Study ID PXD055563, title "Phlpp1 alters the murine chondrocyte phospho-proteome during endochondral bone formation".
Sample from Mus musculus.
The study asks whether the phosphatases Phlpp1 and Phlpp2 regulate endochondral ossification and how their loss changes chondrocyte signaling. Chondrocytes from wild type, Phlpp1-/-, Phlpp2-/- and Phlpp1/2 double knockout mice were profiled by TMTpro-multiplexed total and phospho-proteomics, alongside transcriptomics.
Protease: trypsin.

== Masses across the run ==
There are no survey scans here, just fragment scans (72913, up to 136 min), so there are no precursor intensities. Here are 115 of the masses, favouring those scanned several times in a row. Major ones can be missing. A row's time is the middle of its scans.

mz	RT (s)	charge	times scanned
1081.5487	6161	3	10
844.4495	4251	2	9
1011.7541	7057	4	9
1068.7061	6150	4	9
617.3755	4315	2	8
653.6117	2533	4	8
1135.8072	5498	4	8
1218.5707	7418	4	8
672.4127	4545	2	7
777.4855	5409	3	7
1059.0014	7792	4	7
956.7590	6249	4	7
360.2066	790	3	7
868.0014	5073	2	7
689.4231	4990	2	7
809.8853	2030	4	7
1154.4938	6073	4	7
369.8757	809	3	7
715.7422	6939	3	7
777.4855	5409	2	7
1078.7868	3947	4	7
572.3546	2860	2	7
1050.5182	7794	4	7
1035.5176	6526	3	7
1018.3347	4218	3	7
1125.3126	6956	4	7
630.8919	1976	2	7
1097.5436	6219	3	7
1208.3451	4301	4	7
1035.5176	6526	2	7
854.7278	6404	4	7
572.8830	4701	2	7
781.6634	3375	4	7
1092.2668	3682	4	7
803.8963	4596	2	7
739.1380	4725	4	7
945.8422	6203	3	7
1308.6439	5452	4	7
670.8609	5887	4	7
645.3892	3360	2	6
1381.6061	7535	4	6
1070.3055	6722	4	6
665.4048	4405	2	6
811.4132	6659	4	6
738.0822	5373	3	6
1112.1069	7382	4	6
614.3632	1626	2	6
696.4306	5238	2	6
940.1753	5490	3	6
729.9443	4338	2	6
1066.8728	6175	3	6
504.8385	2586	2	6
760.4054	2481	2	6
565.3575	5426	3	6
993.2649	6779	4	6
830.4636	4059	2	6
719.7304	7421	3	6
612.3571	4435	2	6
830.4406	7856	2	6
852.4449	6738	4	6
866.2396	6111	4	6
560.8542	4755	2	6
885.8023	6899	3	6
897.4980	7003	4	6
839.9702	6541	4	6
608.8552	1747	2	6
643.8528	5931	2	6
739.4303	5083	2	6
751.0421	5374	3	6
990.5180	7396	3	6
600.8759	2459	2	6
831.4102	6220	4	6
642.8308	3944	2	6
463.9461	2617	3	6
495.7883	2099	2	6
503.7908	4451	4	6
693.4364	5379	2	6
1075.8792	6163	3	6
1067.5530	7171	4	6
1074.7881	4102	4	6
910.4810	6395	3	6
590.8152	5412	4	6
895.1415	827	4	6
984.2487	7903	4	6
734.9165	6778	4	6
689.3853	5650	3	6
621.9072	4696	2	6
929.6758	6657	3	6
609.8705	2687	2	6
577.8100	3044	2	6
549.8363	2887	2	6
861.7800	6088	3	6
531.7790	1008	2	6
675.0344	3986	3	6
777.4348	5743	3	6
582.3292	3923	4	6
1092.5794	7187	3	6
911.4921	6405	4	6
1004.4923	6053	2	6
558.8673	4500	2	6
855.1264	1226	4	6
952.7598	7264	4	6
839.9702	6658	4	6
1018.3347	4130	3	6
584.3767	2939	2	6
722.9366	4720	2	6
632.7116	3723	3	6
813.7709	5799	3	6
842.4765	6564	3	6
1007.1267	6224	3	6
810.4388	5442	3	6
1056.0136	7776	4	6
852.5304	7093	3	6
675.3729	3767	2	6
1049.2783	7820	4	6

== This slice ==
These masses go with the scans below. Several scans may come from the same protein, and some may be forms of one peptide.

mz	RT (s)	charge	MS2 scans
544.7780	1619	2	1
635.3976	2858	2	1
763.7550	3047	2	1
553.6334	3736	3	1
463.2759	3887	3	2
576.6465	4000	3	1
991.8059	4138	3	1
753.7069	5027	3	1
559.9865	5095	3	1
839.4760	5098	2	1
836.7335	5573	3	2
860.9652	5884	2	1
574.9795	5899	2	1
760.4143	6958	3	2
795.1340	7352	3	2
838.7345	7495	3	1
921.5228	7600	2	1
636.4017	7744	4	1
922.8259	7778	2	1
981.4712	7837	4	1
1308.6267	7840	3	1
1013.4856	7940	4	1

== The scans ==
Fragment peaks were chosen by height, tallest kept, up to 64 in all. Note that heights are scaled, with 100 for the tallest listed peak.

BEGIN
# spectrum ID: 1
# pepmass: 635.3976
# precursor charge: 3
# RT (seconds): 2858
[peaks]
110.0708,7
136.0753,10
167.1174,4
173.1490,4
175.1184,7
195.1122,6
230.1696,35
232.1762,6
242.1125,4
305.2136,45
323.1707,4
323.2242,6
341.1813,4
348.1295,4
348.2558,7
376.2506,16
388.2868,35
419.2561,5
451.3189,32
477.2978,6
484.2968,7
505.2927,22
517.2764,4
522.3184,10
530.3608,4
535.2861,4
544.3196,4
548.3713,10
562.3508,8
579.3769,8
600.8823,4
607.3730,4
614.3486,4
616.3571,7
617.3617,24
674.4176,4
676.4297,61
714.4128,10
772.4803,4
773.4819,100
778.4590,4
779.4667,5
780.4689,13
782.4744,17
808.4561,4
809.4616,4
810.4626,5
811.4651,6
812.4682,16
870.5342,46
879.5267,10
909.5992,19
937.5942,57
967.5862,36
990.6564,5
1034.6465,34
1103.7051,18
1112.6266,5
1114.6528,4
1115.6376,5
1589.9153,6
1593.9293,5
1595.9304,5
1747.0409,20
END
Putative peptide: [+304.2071]-AEK[+304.2071]PPPPQK[+304.2071] - 99%
Annotation:
167.1174,int. PP-CO
195.1122,int. PP
305.2136,tag ion
323.1707,int. PPQ
348.2558,a1
376.2506,b1
451.3189,y1
477.2978,a2
484.2968,y6(2+)
505.2927,b2
517.2764,int. PPPPQ
530.3608,int. K[+304.2071]P
562.3508,y2-NH3
579.3769,y2
676.4297,y3
773.4819,y4
870.5342,y5
909.5992,a3
937.5942,b3
967.5862,y6
1034.6465,b4

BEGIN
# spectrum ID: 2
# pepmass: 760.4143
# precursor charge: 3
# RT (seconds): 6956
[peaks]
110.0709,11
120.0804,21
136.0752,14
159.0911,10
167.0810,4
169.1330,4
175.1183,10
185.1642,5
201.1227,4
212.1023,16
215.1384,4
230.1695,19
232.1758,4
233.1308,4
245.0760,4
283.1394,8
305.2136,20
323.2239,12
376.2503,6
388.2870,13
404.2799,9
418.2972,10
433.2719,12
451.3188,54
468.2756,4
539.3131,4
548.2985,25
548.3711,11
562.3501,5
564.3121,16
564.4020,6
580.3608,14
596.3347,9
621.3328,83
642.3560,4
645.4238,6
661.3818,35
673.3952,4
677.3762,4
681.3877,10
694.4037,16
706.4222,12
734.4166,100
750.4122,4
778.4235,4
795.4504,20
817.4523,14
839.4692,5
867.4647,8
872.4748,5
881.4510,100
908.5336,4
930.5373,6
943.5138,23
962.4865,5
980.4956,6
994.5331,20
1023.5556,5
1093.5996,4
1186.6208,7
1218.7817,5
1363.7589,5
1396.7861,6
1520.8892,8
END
Putative peptide: [+304.2071]-GAMGIM[+15.9949]LVYDITNEK[+304.2071] - 99%
Annotation:
136.0752,Y immonium
215.1384,int. IT
305.2136,tag ion
433.2719,b2
451.3188,y1
562.3501,y2-H2O
564.3121,b3
580.3608,y2
621.3328,b4
677.3762,y3-NH3
694.4037,y3
706.4222,a5
734.4166,b5
778.4235,y4-NH3
795.4504,y4
817.4523,b6-CH4SO
881.4510,b6
908.5336,y5
930.5373,b7-CH4SO
994.5331,b7
1023.5556,y6
1093.5996,b8
1186.6208,y7

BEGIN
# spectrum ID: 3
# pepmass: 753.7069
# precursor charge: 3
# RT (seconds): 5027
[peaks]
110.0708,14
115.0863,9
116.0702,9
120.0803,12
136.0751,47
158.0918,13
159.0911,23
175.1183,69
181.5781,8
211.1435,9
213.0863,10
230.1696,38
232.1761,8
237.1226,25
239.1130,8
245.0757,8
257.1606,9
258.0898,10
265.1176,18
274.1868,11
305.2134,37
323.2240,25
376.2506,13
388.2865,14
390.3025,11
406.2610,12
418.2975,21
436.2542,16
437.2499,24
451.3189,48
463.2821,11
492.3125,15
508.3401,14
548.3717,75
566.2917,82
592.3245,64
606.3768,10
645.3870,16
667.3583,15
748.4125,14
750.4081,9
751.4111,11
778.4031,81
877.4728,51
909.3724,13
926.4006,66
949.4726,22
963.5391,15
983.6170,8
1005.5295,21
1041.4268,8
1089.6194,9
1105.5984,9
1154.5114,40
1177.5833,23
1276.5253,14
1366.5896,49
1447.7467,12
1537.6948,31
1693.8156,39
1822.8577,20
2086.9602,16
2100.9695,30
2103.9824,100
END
Putative peptide: [+304.2071]-ISTMRPDIDNMDEYVR - 99%
Annotation:
136.0751,Y immonium
158.0918,y1-NH3
175.1183,y1
257.1606,y2-NH3
274.1868,y2
305.2134,tag ion
390.3025,a1
418.2975,b1
437.2499,y3
566.2917,y4
606.3768,b3
667.3583,b9(2+)
909.3724,y7-NH3
926.4006,y7
1041.4268,y8
1105.5984,b7
1154.5114,y9
1366.5896,y11
1447.7467,b10
1693.8156,b12
1822.8577,b13

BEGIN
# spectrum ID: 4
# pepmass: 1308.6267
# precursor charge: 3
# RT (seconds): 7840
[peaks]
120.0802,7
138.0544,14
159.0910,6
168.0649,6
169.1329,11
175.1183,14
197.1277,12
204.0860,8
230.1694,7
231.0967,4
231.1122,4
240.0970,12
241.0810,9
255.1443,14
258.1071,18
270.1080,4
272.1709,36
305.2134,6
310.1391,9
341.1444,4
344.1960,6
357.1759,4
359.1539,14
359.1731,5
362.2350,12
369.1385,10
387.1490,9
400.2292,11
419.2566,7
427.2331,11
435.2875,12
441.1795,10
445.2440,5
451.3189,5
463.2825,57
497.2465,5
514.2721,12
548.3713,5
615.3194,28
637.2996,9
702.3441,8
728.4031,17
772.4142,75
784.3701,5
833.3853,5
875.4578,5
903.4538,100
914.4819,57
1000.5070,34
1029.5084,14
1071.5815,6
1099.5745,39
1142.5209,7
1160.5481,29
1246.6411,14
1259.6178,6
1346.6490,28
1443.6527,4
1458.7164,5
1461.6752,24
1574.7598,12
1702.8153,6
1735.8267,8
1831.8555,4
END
Putative peptide: [+304.2071]-GTPPDMPVFTEQMVQEEQIDSVMDWLTNQPR via the M+1 peak - 99%
Annotation:
120.0802,F immonium
159.0910,W immonium
169.1329,int. PV-CO
175.1183,y1
197.1277,int. PV
231.0967,int. TE
240.0970,int. EQ-H2O
255.1443,y2-NH3
258.1071,int. EQ
272.1709,y2
305.2134,tag ion
310.1391,int. PPD
341.1444,int. TEQ-H2O
344.1960,int. PVF
357.1759,int. VQE
359.1539,int. TEQ
359.1731,int. QMV
362.2350,b1
369.1385,int. QEE-H2O
387.1490,int. QEE
400.2292,y3
435.2875,a2
441.1795,int. PPDM
445.2440,int. PVFT
463.2825,b2
497.2465,y4-NH3
514.2721,y4
615.3194,y5
637.2996,int. PPDMPV
702.3441,int. PVFTEQ
728.4031,y6
772.4142,b5
875.4578,a6
903.4538,b6
914.4819,y7
1000.5070,b7
1029.5084,y8
1071.5815,a8
1099.5745,b8
1160.5481,y9
1246.6411,b9
1259.6178,y10
1346.6490,y11
1443.6527,y12-H2O
1458.7164,b11-H2O
1461.6752,y12
1574.7598,y13
1702.8153,y14
1735.8267,b13
1831.8555,y15

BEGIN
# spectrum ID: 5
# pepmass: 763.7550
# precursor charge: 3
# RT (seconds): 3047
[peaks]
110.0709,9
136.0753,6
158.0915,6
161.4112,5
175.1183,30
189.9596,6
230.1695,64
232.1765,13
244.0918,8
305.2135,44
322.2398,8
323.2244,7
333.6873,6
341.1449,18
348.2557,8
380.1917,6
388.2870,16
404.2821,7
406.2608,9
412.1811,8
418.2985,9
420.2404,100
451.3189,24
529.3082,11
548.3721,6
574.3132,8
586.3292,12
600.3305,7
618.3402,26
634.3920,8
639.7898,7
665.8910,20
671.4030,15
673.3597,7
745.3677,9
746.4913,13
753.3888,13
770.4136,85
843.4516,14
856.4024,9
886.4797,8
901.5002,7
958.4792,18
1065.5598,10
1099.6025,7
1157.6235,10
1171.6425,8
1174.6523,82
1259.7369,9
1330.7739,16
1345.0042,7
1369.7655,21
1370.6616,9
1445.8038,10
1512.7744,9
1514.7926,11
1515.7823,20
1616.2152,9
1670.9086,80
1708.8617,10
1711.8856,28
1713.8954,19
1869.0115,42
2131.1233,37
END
Putative peptide: [+304.2071]-DPTPQDAGK[+304.2071]PSGPGSIR via the M+1 peak - 99%
Annotation:
158.0915,y1-NH3
175.1183,y1
244.0918,int. QD
305.2135,tag ion
341.1449,int. PQD
412.1811,int. PQDA
420.2404,b1
529.3082,y5
586.3292,y6
600.3305,b3-H2O
618.3402,b3
665.8910,y11(2+)
673.3597,y7
753.3888,y8-NH3
770.4136,y8
843.4516,b5
886.4797,y15(2+)
901.5002,int. PQDAGK[+304.2071]
958.4792,b6
1259.7369,y10
1330.7739,y11
1445.8038,y12
1670.9086,y14
1869.0115,y16

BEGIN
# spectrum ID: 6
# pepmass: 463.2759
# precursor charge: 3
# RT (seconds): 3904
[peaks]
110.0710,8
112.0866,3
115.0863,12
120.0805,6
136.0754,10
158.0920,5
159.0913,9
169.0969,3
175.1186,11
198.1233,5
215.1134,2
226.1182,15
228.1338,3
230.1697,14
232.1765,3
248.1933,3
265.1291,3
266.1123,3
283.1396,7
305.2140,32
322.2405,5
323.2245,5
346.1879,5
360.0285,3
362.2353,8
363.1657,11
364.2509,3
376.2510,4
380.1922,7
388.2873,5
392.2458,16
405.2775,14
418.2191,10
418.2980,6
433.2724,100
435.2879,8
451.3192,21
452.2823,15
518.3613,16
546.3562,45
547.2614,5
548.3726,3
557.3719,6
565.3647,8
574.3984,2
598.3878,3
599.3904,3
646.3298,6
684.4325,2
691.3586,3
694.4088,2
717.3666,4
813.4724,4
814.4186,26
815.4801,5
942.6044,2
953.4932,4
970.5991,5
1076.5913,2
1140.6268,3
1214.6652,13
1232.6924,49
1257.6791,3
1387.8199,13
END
Putative peptide: [+304.2071]-LRPAVEWGR - 99%
Annotation:
112.0866,R-NH3 immonium
158.0920,y1-NH3
159.0913,W immonium
175.1186,y1
215.1134,y2-NH3
265.1291,y4-H2O(2+)
305.2140,tag ion
418.2191,y3
418.2980,b1
547.2614,y4
557.3719,b2-NH3
574.3984,b2
646.3298,y5
694.4088,precursor(2+)
717.3666,y6
814.4186,y7
942.6044,a6
953.4932,y8-NH3
970.5991,b6

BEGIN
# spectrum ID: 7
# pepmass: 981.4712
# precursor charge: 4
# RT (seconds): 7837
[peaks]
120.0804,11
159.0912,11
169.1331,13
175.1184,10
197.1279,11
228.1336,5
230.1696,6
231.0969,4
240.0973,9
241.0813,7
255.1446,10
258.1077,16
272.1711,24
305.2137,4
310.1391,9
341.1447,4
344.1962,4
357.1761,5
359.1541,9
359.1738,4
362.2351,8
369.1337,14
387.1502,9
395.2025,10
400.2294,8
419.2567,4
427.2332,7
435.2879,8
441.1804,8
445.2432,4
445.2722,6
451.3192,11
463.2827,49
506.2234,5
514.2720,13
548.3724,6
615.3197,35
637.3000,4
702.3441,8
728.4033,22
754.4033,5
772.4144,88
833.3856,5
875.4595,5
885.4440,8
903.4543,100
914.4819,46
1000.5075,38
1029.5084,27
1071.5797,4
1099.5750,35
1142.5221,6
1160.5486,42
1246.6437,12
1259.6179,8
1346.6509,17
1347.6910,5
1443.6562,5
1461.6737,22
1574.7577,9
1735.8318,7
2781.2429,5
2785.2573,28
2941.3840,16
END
Putative peptide: [+304.2071]-GTPPDMPVFTEQMVQEEQIDSVMDWLTNQPR - 99%
Annotation:
120.0804,F immonium
159.0912,W immonium
169.1331,int. PV-CO
175.1184,y1
197.1279,int. PV
228.1336,int. VQ
231.0969,int. TE
240.0973,int. EQ-H2O
255.1446,y2-NH3
258.1077,int. EQ
272.1711,y2
305.2137,tag ion
310.1391,int. PPD
341.1447,int. TEQ-H2O
344.1962,int. PVF
357.1761,int. VQE
359.1541,int. TEQ
359.1738,int. QMV
362.2351,b1
387.1502,int. QEE
400.2294,y3
435.2879,a2
441.1804,int. PPDM
445.2432,int. PVFT
445.2722,b2-H2O
463.2827,b2
506.2234,int. FTEQ
514.2720,y4
615.3197,y5
637.3000,int. PPDMPV
702.3441,int. PVFTEQ
728.4033,y6
754.4033,b5-H2O
772.4144,b5
875.4595,a6
885.4440,b6-H2O
903.4543,b6
914.4819,y7
1000.5075,b7
1029.5084,y8
1071.5797,a8
1099.5750,b8
1160.5486,y9
1246.6437,b9
1259.6179,y10
1346.6509,y11
1347.6910,b10
1443.6562,y12-H2O
1461.6737,y12
1574.7577,y13
1735.8318,b13

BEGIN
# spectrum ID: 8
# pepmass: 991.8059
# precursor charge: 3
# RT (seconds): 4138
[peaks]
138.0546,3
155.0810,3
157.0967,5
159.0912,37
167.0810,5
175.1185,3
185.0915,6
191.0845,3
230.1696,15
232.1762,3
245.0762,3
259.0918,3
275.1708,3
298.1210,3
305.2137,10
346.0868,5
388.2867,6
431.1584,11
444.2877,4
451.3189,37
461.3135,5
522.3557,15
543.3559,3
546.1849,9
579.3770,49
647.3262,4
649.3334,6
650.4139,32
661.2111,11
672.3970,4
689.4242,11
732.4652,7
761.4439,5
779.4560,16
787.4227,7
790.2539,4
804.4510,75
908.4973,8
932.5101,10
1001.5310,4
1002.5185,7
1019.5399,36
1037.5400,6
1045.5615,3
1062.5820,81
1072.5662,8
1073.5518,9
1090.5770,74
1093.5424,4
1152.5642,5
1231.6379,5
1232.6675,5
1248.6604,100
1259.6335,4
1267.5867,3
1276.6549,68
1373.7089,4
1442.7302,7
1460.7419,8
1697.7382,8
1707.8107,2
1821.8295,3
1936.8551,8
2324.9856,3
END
Putative peptide: [+304.2071]-RVEDQSAWPSMDDDEEEAGAK[+304.2071] - 99%
Annotation:
157.0967,int. PS-CO
159.0912,W immonium
167.0810,int. PS-H2O
185.0915,int. PS
245.0762,int. ED
259.0918,int. EE
305.2137,tag ion
346.0868,int. DDD
431.1584,int. PSMD
451.3189,y1
461.3135,b1
522.3557,y2
543.3559,b2-NH3
546.1849,int. PSMDD
579.3770,y3
650.4139,y4
661.2111,int. PSMDDD
672.3970,b3-NH3
689.4242,b3
761.4439,y5-H2O
779.4560,y5
787.4227,b4-NH3
804.4510,b4
908.4973,y6
932.5101,b5
1001.5310,b6-H2O
1002.5185,b6-NH3
1019.5399,b6
1037.5400,y7
1062.5820,a7
1072.5662,b7-H2O
1073.5518,b7-NH3
1090.5770,b7
1152.5642,y8
1248.6604,a8
1259.6335,b8-NH3
1267.5867,y9
1276.6549,b8
1373.7089,b9
1442.7302,b10-H2O
1460.7419,b10
1697.7382,y13
1821.8295,b13
1936.8551,b14

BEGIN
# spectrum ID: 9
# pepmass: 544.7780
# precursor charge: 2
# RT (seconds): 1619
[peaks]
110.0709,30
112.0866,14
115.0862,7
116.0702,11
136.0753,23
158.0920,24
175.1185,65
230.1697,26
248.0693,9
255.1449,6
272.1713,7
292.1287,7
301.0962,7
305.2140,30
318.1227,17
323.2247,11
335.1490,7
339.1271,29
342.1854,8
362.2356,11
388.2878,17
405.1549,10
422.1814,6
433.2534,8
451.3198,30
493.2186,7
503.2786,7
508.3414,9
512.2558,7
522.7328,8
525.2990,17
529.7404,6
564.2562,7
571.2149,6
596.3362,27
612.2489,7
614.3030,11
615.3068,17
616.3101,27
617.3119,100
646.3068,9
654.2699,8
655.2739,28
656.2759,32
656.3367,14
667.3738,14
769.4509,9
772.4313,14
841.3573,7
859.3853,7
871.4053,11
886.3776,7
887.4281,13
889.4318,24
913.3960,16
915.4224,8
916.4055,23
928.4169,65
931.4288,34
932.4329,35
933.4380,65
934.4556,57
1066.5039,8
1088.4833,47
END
Putative peptide: [+304.2071]-GYAASC[+57.0215]R - 99%
Annotation:
112.0866,R-NH3 immonium
136.0753,Y immonium
158.0920,y1-NH3
175.1185,y1
305.2140,tag ion
318.1227,y2-NH3
335.1490,y2
362.2356,b1
405.1549,y3-NH3
422.1814,y3
493.2186,y4
525.2990,b2
564.2562,y5
596.3362,b3
667.3738,b4

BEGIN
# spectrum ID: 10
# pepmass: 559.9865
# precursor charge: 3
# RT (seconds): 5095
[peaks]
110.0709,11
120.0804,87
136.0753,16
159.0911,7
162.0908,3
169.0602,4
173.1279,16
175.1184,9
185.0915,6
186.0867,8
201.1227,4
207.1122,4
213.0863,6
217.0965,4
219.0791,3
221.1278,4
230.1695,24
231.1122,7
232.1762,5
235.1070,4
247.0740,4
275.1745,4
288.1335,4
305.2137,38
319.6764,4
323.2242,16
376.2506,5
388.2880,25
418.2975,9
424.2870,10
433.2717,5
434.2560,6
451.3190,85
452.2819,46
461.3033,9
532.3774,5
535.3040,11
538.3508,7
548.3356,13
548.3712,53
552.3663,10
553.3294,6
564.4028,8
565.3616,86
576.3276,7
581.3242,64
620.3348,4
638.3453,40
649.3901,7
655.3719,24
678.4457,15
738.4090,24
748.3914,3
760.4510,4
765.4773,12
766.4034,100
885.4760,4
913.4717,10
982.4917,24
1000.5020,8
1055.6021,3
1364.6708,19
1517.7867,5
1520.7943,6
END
Putative peptide: [+304.2071]-FEGQFSINK[+304.2071] - 99%
Annotation:
120.0804,F immonium
173.1279,int. SI-CO
186.0867,int. GQ
201.1227,int. SI
207.1122,int. FS-CO
217.0965,int. FS-H2O
235.1070,int. FS
305.2137,tag ion
424.2870,a1
451.3190,y1
452.2819,b1
548.3356,y2-NH3
553.3294,a2
565.3616,y2
581.3242,b2
620.3348,b3-H2O
638.3453,b3
678.4457,y3
738.4090,a4
748.3914,b4-H2O
765.4773,y4
766.4034,b4
885.4760,a5
913.4717,b5
982.4917,b6-H2O
1000.5020,b6

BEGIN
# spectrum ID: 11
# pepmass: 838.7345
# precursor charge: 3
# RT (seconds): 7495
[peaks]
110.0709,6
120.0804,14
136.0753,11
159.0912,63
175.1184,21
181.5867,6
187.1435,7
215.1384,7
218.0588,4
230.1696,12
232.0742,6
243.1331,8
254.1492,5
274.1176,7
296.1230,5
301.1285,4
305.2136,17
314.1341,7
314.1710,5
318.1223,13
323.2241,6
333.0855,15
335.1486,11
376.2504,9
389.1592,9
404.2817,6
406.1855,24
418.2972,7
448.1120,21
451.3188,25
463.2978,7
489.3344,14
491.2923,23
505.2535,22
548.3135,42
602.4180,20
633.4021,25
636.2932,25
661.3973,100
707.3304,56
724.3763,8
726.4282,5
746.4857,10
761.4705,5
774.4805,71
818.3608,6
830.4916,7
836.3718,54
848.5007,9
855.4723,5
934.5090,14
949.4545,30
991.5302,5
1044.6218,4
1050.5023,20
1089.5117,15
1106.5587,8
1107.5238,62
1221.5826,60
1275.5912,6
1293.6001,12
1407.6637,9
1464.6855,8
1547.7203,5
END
Putative peptide: [+304.2071]-WGLIC[+57.0215]GDDWGTLEAMVAC[+57.0215]R - 99%
Annotation:
159.0912,W immonium
175.1184,y1
187.1435,int. TL-CO
215.1384,int. TL
218.0588,int. C[+57.0215]G
232.0742,int. AC[+57.0215]
243.1331,int. LE
305.2136,tag ion
314.1710,int. LEA
318.1223,y2-NH3
333.0855,int. C[+57.0215]GD
335.1486,y2
389.1592,y3-NH3
406.1855,y3
448.1120,int. C[+57.0215]GDD
463.2978,a1
491.2923,b1
505.2535,y4
548.3135,b2
633.4021,a3
636.2932,y5
661.3973,b3
707.3304,y6
746.4857,a4
774.4805,b4
818.3608,y7-H2O
836.3718,y7
934.5090,b5
949.4545,y8
991.5302,b6
1050.5023,y9
1089.5117,y10-H2O
1106.5587,b7
1107.5238,y10
1221.5826,b8
1275.5912,y11-H2O
1293.6001,y11
1407.6637,b9
1464.6855,b10
1547.7203,b11-H2O

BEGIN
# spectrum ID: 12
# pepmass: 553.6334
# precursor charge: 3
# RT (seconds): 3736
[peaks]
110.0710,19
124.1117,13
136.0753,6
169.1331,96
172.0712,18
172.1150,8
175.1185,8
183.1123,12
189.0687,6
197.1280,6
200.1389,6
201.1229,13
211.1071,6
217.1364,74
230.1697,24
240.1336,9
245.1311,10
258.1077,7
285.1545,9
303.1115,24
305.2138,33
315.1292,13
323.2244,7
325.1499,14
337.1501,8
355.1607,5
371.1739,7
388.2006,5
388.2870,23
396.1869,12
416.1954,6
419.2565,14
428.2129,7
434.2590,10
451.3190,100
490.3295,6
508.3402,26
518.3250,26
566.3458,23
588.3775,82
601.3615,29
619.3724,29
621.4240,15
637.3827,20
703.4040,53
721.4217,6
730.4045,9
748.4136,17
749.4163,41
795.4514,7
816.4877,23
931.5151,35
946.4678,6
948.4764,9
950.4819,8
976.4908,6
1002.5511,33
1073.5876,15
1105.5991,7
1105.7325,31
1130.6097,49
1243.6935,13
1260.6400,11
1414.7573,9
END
Putative peptide: IMGNLGAADIDHK[+304.2071] - 99%
Annotation:
110.0710,H immonium
172.0712,int. GN
189.0687,int. MG
217.1364,a2
245.1311,b2
258.1077,int. AAD
285.1545,int. GNL
303.1115,int. MGN
305.2138,tag ion
315.1292,int. GAAD
388.2006,a4
416.1954,b4
451.3190,y1
588.3775,y2
703.4040,y3
816.4877,y4
931.5151,y5
1002.5511,y6
1073.5876,y7
1130.6097,y8
1243.6935,y9
1414.7573,y11

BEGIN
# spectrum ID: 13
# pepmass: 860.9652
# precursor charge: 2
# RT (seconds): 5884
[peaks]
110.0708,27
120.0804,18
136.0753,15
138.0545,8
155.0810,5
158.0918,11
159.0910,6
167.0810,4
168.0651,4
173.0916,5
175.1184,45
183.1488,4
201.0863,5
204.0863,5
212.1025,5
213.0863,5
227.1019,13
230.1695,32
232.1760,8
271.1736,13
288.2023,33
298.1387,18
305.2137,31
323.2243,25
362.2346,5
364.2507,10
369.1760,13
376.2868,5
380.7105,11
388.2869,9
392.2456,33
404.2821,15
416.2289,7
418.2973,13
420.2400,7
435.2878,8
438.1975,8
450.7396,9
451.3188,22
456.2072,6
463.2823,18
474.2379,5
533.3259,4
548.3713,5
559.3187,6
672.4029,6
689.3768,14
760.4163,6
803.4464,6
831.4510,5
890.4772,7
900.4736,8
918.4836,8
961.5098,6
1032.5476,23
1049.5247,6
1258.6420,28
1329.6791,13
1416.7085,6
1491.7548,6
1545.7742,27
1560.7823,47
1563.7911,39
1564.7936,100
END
Putative peptide: [+304.2071]-SAPEAASMLAAELR - 99%
Annotation:
158.0918,y1-NH3
175.1184,y1
271.1736,y2-NH3
288.2023,y2
298.1387,int. APE
305.2137,tag ion
364.2507,a1
369.1760,int. APEA
392.2456,b1
435.2878,a2
456.2072,int. PEAAS
463.2823,b2
559.3187,y5
672.4029,y6
689.3768,b4
760.4163,b5
803.4464,y7
831.4510,b6
890.4772,y8
900.4736,b7-H2O
918.4836,b7
961.5098,y9
1032.5476,y10
1049.5247,b8
1258.6420,y12
1329.6791,y13

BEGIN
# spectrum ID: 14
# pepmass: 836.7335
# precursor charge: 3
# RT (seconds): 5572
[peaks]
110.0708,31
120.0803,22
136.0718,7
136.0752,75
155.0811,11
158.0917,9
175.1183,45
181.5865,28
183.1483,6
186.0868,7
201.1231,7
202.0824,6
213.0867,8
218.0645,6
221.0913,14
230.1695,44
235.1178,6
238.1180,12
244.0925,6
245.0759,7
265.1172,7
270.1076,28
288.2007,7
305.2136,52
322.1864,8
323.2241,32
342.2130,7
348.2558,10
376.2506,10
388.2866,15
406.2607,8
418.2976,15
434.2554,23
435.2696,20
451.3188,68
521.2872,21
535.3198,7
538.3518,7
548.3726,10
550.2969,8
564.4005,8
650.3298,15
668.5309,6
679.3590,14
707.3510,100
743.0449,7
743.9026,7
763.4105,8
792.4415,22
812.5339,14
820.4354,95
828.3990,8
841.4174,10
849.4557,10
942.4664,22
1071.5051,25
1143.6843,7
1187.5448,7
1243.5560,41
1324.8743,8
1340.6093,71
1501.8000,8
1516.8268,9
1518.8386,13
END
Putative peptide: [+304.2071]-ESEGLYGQPGDETYQDIFR - 99%
Annotation:
120.0803,F immonium
136.0752,Y immonium
155.0811,int. PG
158.0917,y1-NH3
175.1183,y1
186.0868,int. GQ
221.0913,int. YG
244.0925,int. QD
245.0759,int. DE
265.1172,int. TY
270.1076,int. PGD
305.2136,tag ion
322.1864,y2
406.2607,a1
434.2554,b1
435.2696,y3
521.2872,b2
550.2969,y4
650.3298,b3
679.3590,a4
707.3510,b4
792.4415,a5
820.4354,b5
841.4174,y6
942.4664,y7
1071.5051,y8
1243.5560,y10
1340.6093,y11

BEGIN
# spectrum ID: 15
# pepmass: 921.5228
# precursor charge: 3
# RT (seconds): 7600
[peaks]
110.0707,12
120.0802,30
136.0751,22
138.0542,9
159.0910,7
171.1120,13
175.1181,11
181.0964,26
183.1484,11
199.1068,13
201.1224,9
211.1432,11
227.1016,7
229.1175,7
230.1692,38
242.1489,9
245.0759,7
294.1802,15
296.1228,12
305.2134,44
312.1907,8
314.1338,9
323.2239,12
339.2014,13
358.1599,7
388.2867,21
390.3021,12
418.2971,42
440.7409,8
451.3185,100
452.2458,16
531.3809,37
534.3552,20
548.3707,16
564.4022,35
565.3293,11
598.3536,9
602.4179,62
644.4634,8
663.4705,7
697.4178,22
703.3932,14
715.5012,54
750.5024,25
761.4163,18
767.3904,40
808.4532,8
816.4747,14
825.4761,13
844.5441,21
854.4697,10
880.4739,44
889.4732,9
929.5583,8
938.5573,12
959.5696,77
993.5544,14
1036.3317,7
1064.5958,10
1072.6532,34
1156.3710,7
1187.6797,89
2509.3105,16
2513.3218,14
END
Putative peptide: [+304.2071]-LLAIEDIDPTLVYIQYM[+15.9949]K[+304.2071] - 99%
Annotation:
136.0751,Y immonium
171.1120,int. PT-CO
181.0964,int. PT-H2O
199.1068,int. PT
201.1224,int. DI-CO
229.1175,int. DI
242.1489,int. IQ
245.0759,int. ED
294.1802,int. PTL-H2O
296.1228,int. DPT-H2O
305.2134,tag ion
312.1907,int. PTL
314.1338,int. DPT
358.1599,int. IED
390.3021,a1
418.2971,b1
451.3185,y1
531.3809,b2
534.3552,y2-CH4SO
598.3536,y2
602.4179,b3
697.4178,y3-CH4SO
715.5012,b4
761.4163,y3
825.4761,y4-CH4SO
844.5441,b5
889.4732,y4
938.5573,y5-CH4SO
959.5696,b6
1072.6532,b7
1187.6797,b8
Probable co-eluting peptide: [+304.2071]-M[+15.9949]ISDLIASGIQPLQNLSVLK[+304.2071], 3+, precursor 922.21. Ions: y2 564.4022, b2 565.3293, y3 663.4705, y4 750.5024, b4 767.3904, b5 880.4739, b6 993.5544, b7 1064.5958

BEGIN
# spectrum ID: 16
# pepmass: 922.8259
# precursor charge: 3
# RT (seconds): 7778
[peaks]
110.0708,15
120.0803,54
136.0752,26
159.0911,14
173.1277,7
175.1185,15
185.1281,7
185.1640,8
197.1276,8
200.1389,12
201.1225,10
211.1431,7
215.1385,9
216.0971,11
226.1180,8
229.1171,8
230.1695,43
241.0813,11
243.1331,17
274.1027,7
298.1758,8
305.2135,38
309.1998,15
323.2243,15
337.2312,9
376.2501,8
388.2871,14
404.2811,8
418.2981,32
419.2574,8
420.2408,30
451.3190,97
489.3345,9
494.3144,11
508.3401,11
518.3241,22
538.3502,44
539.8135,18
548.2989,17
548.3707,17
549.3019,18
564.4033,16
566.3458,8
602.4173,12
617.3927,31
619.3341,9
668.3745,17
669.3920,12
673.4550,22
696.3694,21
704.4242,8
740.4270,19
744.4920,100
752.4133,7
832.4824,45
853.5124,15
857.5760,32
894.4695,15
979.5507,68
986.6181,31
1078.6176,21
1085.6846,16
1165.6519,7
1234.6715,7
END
Putative peptide: [+304.2071]-NVVSQFVSSMSASADVLAMSK[+304.2071] - 99%
Annotation:
120.0803,F immonium
274.1027,int. SAD
305.2135,tag ion
419.2574,b1
451.3190,y1
518.3241,b2
538.3502,y2
617.3927,b3
669.3920,y3
704.4242,b4
740.4270,y4
832.4824,b5
853.5124,y5
894.4695,y15(2+)
979.5507,b6
1078.6176,b7
1165.6519,b8
1234.6715,b9-H2O

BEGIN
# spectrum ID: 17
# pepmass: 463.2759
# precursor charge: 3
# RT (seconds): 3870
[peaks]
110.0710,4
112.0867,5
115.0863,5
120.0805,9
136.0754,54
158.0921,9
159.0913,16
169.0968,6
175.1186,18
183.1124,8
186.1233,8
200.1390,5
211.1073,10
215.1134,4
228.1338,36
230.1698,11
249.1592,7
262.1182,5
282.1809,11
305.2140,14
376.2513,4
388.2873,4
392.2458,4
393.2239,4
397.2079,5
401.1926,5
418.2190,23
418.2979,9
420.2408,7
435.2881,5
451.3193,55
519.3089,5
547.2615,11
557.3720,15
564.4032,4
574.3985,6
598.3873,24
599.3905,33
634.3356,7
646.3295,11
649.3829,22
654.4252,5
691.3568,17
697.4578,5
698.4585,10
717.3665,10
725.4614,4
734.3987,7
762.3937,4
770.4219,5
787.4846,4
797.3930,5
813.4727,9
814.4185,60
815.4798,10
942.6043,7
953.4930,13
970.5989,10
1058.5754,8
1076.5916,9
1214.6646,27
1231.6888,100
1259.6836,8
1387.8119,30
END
Same precursor as scan 6. The peaks in common include scan 6's b2, b6, y1, y3, y4, y5, y6 and y7.
Putative peptide: [+304.2071]-LRPAVEWGR - 99%
Annotation:
112.0867,R-NH3 immonium
158.0921,y1-NH3
159.0913,W immonium
175.1186,y1
215.1134,y2-NH3
305.2140,tag ion
397.2079,int. PAVE
401.1926,y3-NH3
418.2190,y3
418.2979,b1
547.2615,y4
557.3720,b2-NH3
574.3985,b2
646.3295,y5
654.4252,b3-NH3
717.3665,y6
725.4614,b4-NH3
797.3930,y7-NH3
814.4185,y7
942.6043,a6
953.4930,y8-NH3
970.5989,b6
1387.8119,precursor

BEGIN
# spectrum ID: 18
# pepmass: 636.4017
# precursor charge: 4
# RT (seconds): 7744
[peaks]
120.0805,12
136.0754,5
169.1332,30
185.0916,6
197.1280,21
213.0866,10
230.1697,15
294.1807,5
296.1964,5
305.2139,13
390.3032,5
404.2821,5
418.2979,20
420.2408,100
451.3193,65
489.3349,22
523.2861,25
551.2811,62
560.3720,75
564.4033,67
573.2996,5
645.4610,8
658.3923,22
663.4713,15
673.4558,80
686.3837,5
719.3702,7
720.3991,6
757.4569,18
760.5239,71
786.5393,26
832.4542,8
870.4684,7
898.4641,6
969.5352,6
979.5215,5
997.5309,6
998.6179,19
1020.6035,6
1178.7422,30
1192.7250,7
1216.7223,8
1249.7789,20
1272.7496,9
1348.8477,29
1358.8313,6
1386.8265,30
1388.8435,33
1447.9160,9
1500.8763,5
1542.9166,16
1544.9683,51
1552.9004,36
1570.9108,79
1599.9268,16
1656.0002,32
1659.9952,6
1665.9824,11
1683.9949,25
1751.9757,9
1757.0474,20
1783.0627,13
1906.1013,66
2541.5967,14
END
Putative peptide: no confident match

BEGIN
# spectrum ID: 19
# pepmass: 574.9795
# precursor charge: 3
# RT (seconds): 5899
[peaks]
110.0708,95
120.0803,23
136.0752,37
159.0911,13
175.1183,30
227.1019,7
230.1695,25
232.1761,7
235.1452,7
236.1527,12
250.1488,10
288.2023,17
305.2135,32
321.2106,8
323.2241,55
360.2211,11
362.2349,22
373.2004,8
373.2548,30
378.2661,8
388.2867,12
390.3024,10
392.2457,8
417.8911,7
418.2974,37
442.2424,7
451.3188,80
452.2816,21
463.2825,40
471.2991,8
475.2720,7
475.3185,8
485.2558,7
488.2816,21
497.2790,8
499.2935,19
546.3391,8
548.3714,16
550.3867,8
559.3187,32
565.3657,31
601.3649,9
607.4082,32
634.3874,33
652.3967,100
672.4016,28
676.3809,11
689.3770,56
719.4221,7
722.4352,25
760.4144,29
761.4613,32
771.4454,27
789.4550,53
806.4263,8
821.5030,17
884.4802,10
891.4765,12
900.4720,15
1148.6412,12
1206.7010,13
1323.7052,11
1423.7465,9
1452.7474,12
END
Putative peptide: [+304.2071]-SAPEAASMLAAELR via the M+2 peak - 99%
Annotation:
175.1183,y1
288.2023,y2
305.2135,tag ion
392.2457,b1
463.2825,b2
488.2816,y4
559.3187,y5
672.4016,y6
689.3770,b4
760.4144,b5
900.4720,b7-H2O

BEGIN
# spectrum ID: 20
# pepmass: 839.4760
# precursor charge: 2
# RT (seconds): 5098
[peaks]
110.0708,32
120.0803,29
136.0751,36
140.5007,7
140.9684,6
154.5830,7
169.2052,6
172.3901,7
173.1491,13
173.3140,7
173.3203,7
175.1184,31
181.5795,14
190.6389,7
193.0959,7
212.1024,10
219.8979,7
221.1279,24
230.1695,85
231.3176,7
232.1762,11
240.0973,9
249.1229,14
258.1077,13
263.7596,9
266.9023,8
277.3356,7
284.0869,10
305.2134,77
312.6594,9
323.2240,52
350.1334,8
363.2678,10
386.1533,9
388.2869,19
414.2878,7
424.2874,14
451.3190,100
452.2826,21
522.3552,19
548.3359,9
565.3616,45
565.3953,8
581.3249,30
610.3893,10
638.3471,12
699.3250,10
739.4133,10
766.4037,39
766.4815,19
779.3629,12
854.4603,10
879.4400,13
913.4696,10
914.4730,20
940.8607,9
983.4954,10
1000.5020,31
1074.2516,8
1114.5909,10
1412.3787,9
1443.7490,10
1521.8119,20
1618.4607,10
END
The same neutral mass as scan 10, at another charge and at about the same time. Shared peaks include that scan's b1, b2, b3, b4, b5, b6, y1 and y2.
Putative peptide: [+304.2071]-FEGQFSINK[+304.2071] - 99%
Annotation:
120.0803,F immonium
305.2134,tag ion
424.2874,a1
451.3190,y1
452.2826,b1
548.3359,y2-NH3
565.3616,y2
581.3249,b2
638.3471,b3
766.4037,b4
913.4696,b5
1000.5020,b6

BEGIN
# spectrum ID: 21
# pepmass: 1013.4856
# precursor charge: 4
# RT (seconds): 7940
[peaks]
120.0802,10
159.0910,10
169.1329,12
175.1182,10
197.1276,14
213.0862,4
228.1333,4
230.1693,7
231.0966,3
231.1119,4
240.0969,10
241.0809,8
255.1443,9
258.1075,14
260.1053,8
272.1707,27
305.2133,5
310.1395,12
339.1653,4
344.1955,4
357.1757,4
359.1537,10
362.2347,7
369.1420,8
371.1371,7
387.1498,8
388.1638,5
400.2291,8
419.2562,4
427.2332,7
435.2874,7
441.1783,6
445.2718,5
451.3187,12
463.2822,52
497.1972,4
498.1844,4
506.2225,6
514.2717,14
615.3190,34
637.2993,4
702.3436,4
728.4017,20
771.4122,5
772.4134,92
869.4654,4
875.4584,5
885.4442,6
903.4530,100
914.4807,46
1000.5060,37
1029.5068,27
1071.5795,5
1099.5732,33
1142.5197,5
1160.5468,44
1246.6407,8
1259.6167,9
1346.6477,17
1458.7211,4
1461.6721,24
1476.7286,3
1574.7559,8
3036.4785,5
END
Putative peptide: [+304.2071]-GTPPDMPVFTEQMQVQEEQIDSVMDWLTNQPR - 99%
Annotation:
120.0802,F immonium
159.0910,W immonium
169.1329,int. PV-CO
175.1182,y1
197.1276,int. PV
213.0862,int. PD
228.1333,int. QV
231.0966,int. TE
240.0969,int. EQ-H2O
255.1443,y2-NH3
258.1075,int. EQ
260.1053,int. QM
272.1707,y2
305.2133,tag ion
310.1395,int. PPD
339.1653,int. VQE-H2O
344.1955,int. PVF
357.1757,int. VQE
359.1537,int. TEQ
362.2347,b1
369.1420,int. QEE-H2O
387.1498,int. QEE
388.1638,int. QMQ
400.2291,y3
435.2874,a2
441.1783,int. PPDM
445.2718,b2-H2O
463.2822,b2
506.2225,int. FTEQ
514.2717,y4
615.3190,y5
637.2993,int. PPDMPV
702.3436,int. PVFTEQ
728.4017,y6
772.4134,b5
875.4584,a6
885.4442,b6-H2O
903.4530,b6
914.4807,y7
1000.5060,b7
1029.5068,y8
1071.5795,a8
1099.5732,b8
1160.5468,y9
1246.6407,b9
1259.6167,y10
1346.6477,y11
1458.7211,b11-H2O
1461.6721,y12
1476.7286,b11
1574.7559,y13

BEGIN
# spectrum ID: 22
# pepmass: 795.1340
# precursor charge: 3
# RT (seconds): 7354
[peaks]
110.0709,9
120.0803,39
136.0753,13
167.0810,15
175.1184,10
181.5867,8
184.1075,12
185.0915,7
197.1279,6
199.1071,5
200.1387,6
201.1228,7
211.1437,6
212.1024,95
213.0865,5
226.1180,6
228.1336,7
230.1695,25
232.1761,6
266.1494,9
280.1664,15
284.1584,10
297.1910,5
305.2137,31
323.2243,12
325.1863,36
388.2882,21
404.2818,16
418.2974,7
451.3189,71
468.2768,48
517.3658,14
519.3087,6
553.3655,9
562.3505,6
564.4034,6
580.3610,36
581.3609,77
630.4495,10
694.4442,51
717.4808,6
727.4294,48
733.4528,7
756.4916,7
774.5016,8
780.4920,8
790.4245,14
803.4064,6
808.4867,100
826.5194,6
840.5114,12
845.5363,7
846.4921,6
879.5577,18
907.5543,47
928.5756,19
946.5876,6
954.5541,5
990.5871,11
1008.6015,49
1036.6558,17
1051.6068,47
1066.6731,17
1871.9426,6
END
Putative peptide: [+304.2071]-YILNVTPNLPNLFEK[+304.2071] - 99%
Annotation:
120.0803,F immonium
136.0753,Y immonium
184.1075,int. PN-CO
199.1071,int. TP
200.1387,int. LN-CO
201.1228,int. VT
211.1437,int. LP
212.1024,int. PN
228.1336,int. LN
305.2137,tag ion
325.1863,int. PNL
451.3189,y1
468.2768,b1
553.3655,a2
562.3505,y2-H2O
580.3610,y2
581.3609,b2
694.4442,b3
727.4294,y3
780.4920,a4
808.4867,b4
840.5114,y4
879.5577,a5
907.5543,b5
954.5541,y5
990.5871,b6-H2O
1008.6015,b6
1051.6068,y6

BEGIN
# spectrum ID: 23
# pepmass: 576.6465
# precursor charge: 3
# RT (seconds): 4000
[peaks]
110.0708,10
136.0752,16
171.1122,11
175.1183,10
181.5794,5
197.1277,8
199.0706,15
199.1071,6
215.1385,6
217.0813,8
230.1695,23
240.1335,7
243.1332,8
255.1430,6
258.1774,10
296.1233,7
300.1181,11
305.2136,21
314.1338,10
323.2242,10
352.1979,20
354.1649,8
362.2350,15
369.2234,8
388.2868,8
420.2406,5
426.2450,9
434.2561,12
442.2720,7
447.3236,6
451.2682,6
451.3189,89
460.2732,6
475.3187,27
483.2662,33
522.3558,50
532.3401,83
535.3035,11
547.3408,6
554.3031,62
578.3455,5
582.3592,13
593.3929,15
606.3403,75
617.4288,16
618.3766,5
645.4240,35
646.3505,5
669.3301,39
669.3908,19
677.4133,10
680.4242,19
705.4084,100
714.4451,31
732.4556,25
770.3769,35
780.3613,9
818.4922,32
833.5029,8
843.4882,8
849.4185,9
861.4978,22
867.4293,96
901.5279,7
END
Putative peptide: [+304.2071]-GLGLSEPTDAGGPPR - 99%
Annotation:
171.1122,int. LG
175.1183,y1
199.0706,int. SE-H2O
199.1071,int. PT
217.0813,int. SE
255.1430,y2-NH3
296.1233,int. SEP-H2O
305.2136,tag ion
314.1338,int. SEP
352.1979,y3-NH3
362.2350,b1
369.2234,y3
426.2450,y4
447.3236,a2
475.3187,b2
483.2662,y5
532.3401,b3
554.3031,y6
617.4288,a4
645.4240,b4
669.3301,y7
714.4451,b5-H2O
732.4556,b5
770.3769,y8
833.5029,a6
843.4882,b6-H2O
849.4185,y9-H2O
861.4978,b6
867.4293,y9

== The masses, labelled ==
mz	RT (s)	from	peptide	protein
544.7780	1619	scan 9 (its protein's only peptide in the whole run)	[+304.2071]-GYAASC[+57.0215]R	Maff (or a close relative) (rests on one peptide)
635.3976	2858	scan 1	[+304.2071]-AEK[+304.2071]PPPPQK[+304.2071]	Scarf2
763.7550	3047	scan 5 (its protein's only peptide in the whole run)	[+304.2071]-DPTPQDAGK[+304.2071]PSGPGSIR via the M+1 peak	Adamts1 (rests on one peptide)
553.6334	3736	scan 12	IMGNLGAADIDHK[+304.2071]	Sf3b1
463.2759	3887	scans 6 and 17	[+304.2071]-LRPAVEWGR	Loxl3
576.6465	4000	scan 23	[+304.2071]-GLGLSEPTDAGGPPR	Scarf2
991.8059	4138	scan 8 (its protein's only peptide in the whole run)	[+304.2071]-RVEDQSAWPSMDDDEEEAGAK[+304.2071]	Tmem115 (rests on one peptide)
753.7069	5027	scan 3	[+304.2071]-ISTMRPDIDNMDEYVR	Sf3b1
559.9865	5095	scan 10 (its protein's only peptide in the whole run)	[+304.2071]-FEGQFSINK[+304.2071]	Ergic1 (rests on one peptide)
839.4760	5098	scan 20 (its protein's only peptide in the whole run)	[+304.2071]-FEGQFSINK[+304.2071]	Ergic1 (rests on one peptide)
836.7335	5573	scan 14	[+304.2071]-ESEGLYGQPGDETYQDIFR	Acap2
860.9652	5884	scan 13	[+304.2071]-SAPEAASMLAAELR	Scarf2
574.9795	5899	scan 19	[+304.2071]-SAPEAASMLAAELR via the M+2 peak	Scarf2
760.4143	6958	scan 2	[+304.2071]-GAMGIM[+15.9949]LVYDITNEK[+304.2071]	Rab8a (or a close relative)
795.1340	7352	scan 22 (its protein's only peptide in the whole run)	[+304.2071]-YILNVTPNLPNLFEK[+304.2071]	Dusp9 (rests on one peptide)
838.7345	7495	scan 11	[+304.2071]-WGLIC[+57.0215]GDDWGTLEAMVAC[+57.0215]R	Loxl3
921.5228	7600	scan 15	[+304.2071]-LLAIEDIDPTLVYIQYM[+15.9949]K[+304.2071]	Cstf3
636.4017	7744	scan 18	unknown	-
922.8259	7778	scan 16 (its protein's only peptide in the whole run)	[+304.2071]-NVVSQFVSSMSASADVLAMSK[+304.2071]	Uqcrfs1 (rests on one peptide)
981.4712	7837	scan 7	[+304.2071]-GTPPDMPVFTEQMVQEEQIDSVMDWLTNQPR	a variant or close relative of Ncln
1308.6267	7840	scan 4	[+304.2071]-GTPPDMPVFTEQMVQEEQIDSVMDWLTNQPR via the M+1 peak	a variant or close relative of Ncln
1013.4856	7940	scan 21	[+304.2071]-GTPPDMPVFTEQMQVQEEQIDSVMDWLTNQPR	Ncln

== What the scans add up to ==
- Scans 1, 13, 19 and 23: 3 peptides of Scavenger receptor class F member 2 (Scarf2, P59222). These scans cover residues 722-750 and 759-767 of its 833 residues.
- Scans 3 and 12: 2 peptides of Splicing factor 3B subunit 1 (Sf3b1, Q99NB9). These scans cover residues 610-625 and 875-887 of its 1304 residues.
- Scans 4, 7 and 21: 2 peptides of BOS complex subunit NCLN (Ncln, Q8VCM8) or of its close relatives.
- Scans 6, 11 and 17: 2 peptides of Lysyl oxidase homolog 3 (Loxl3, Q9Z175). These scans cover residues 172-180 and 443-461 of its 754 residues.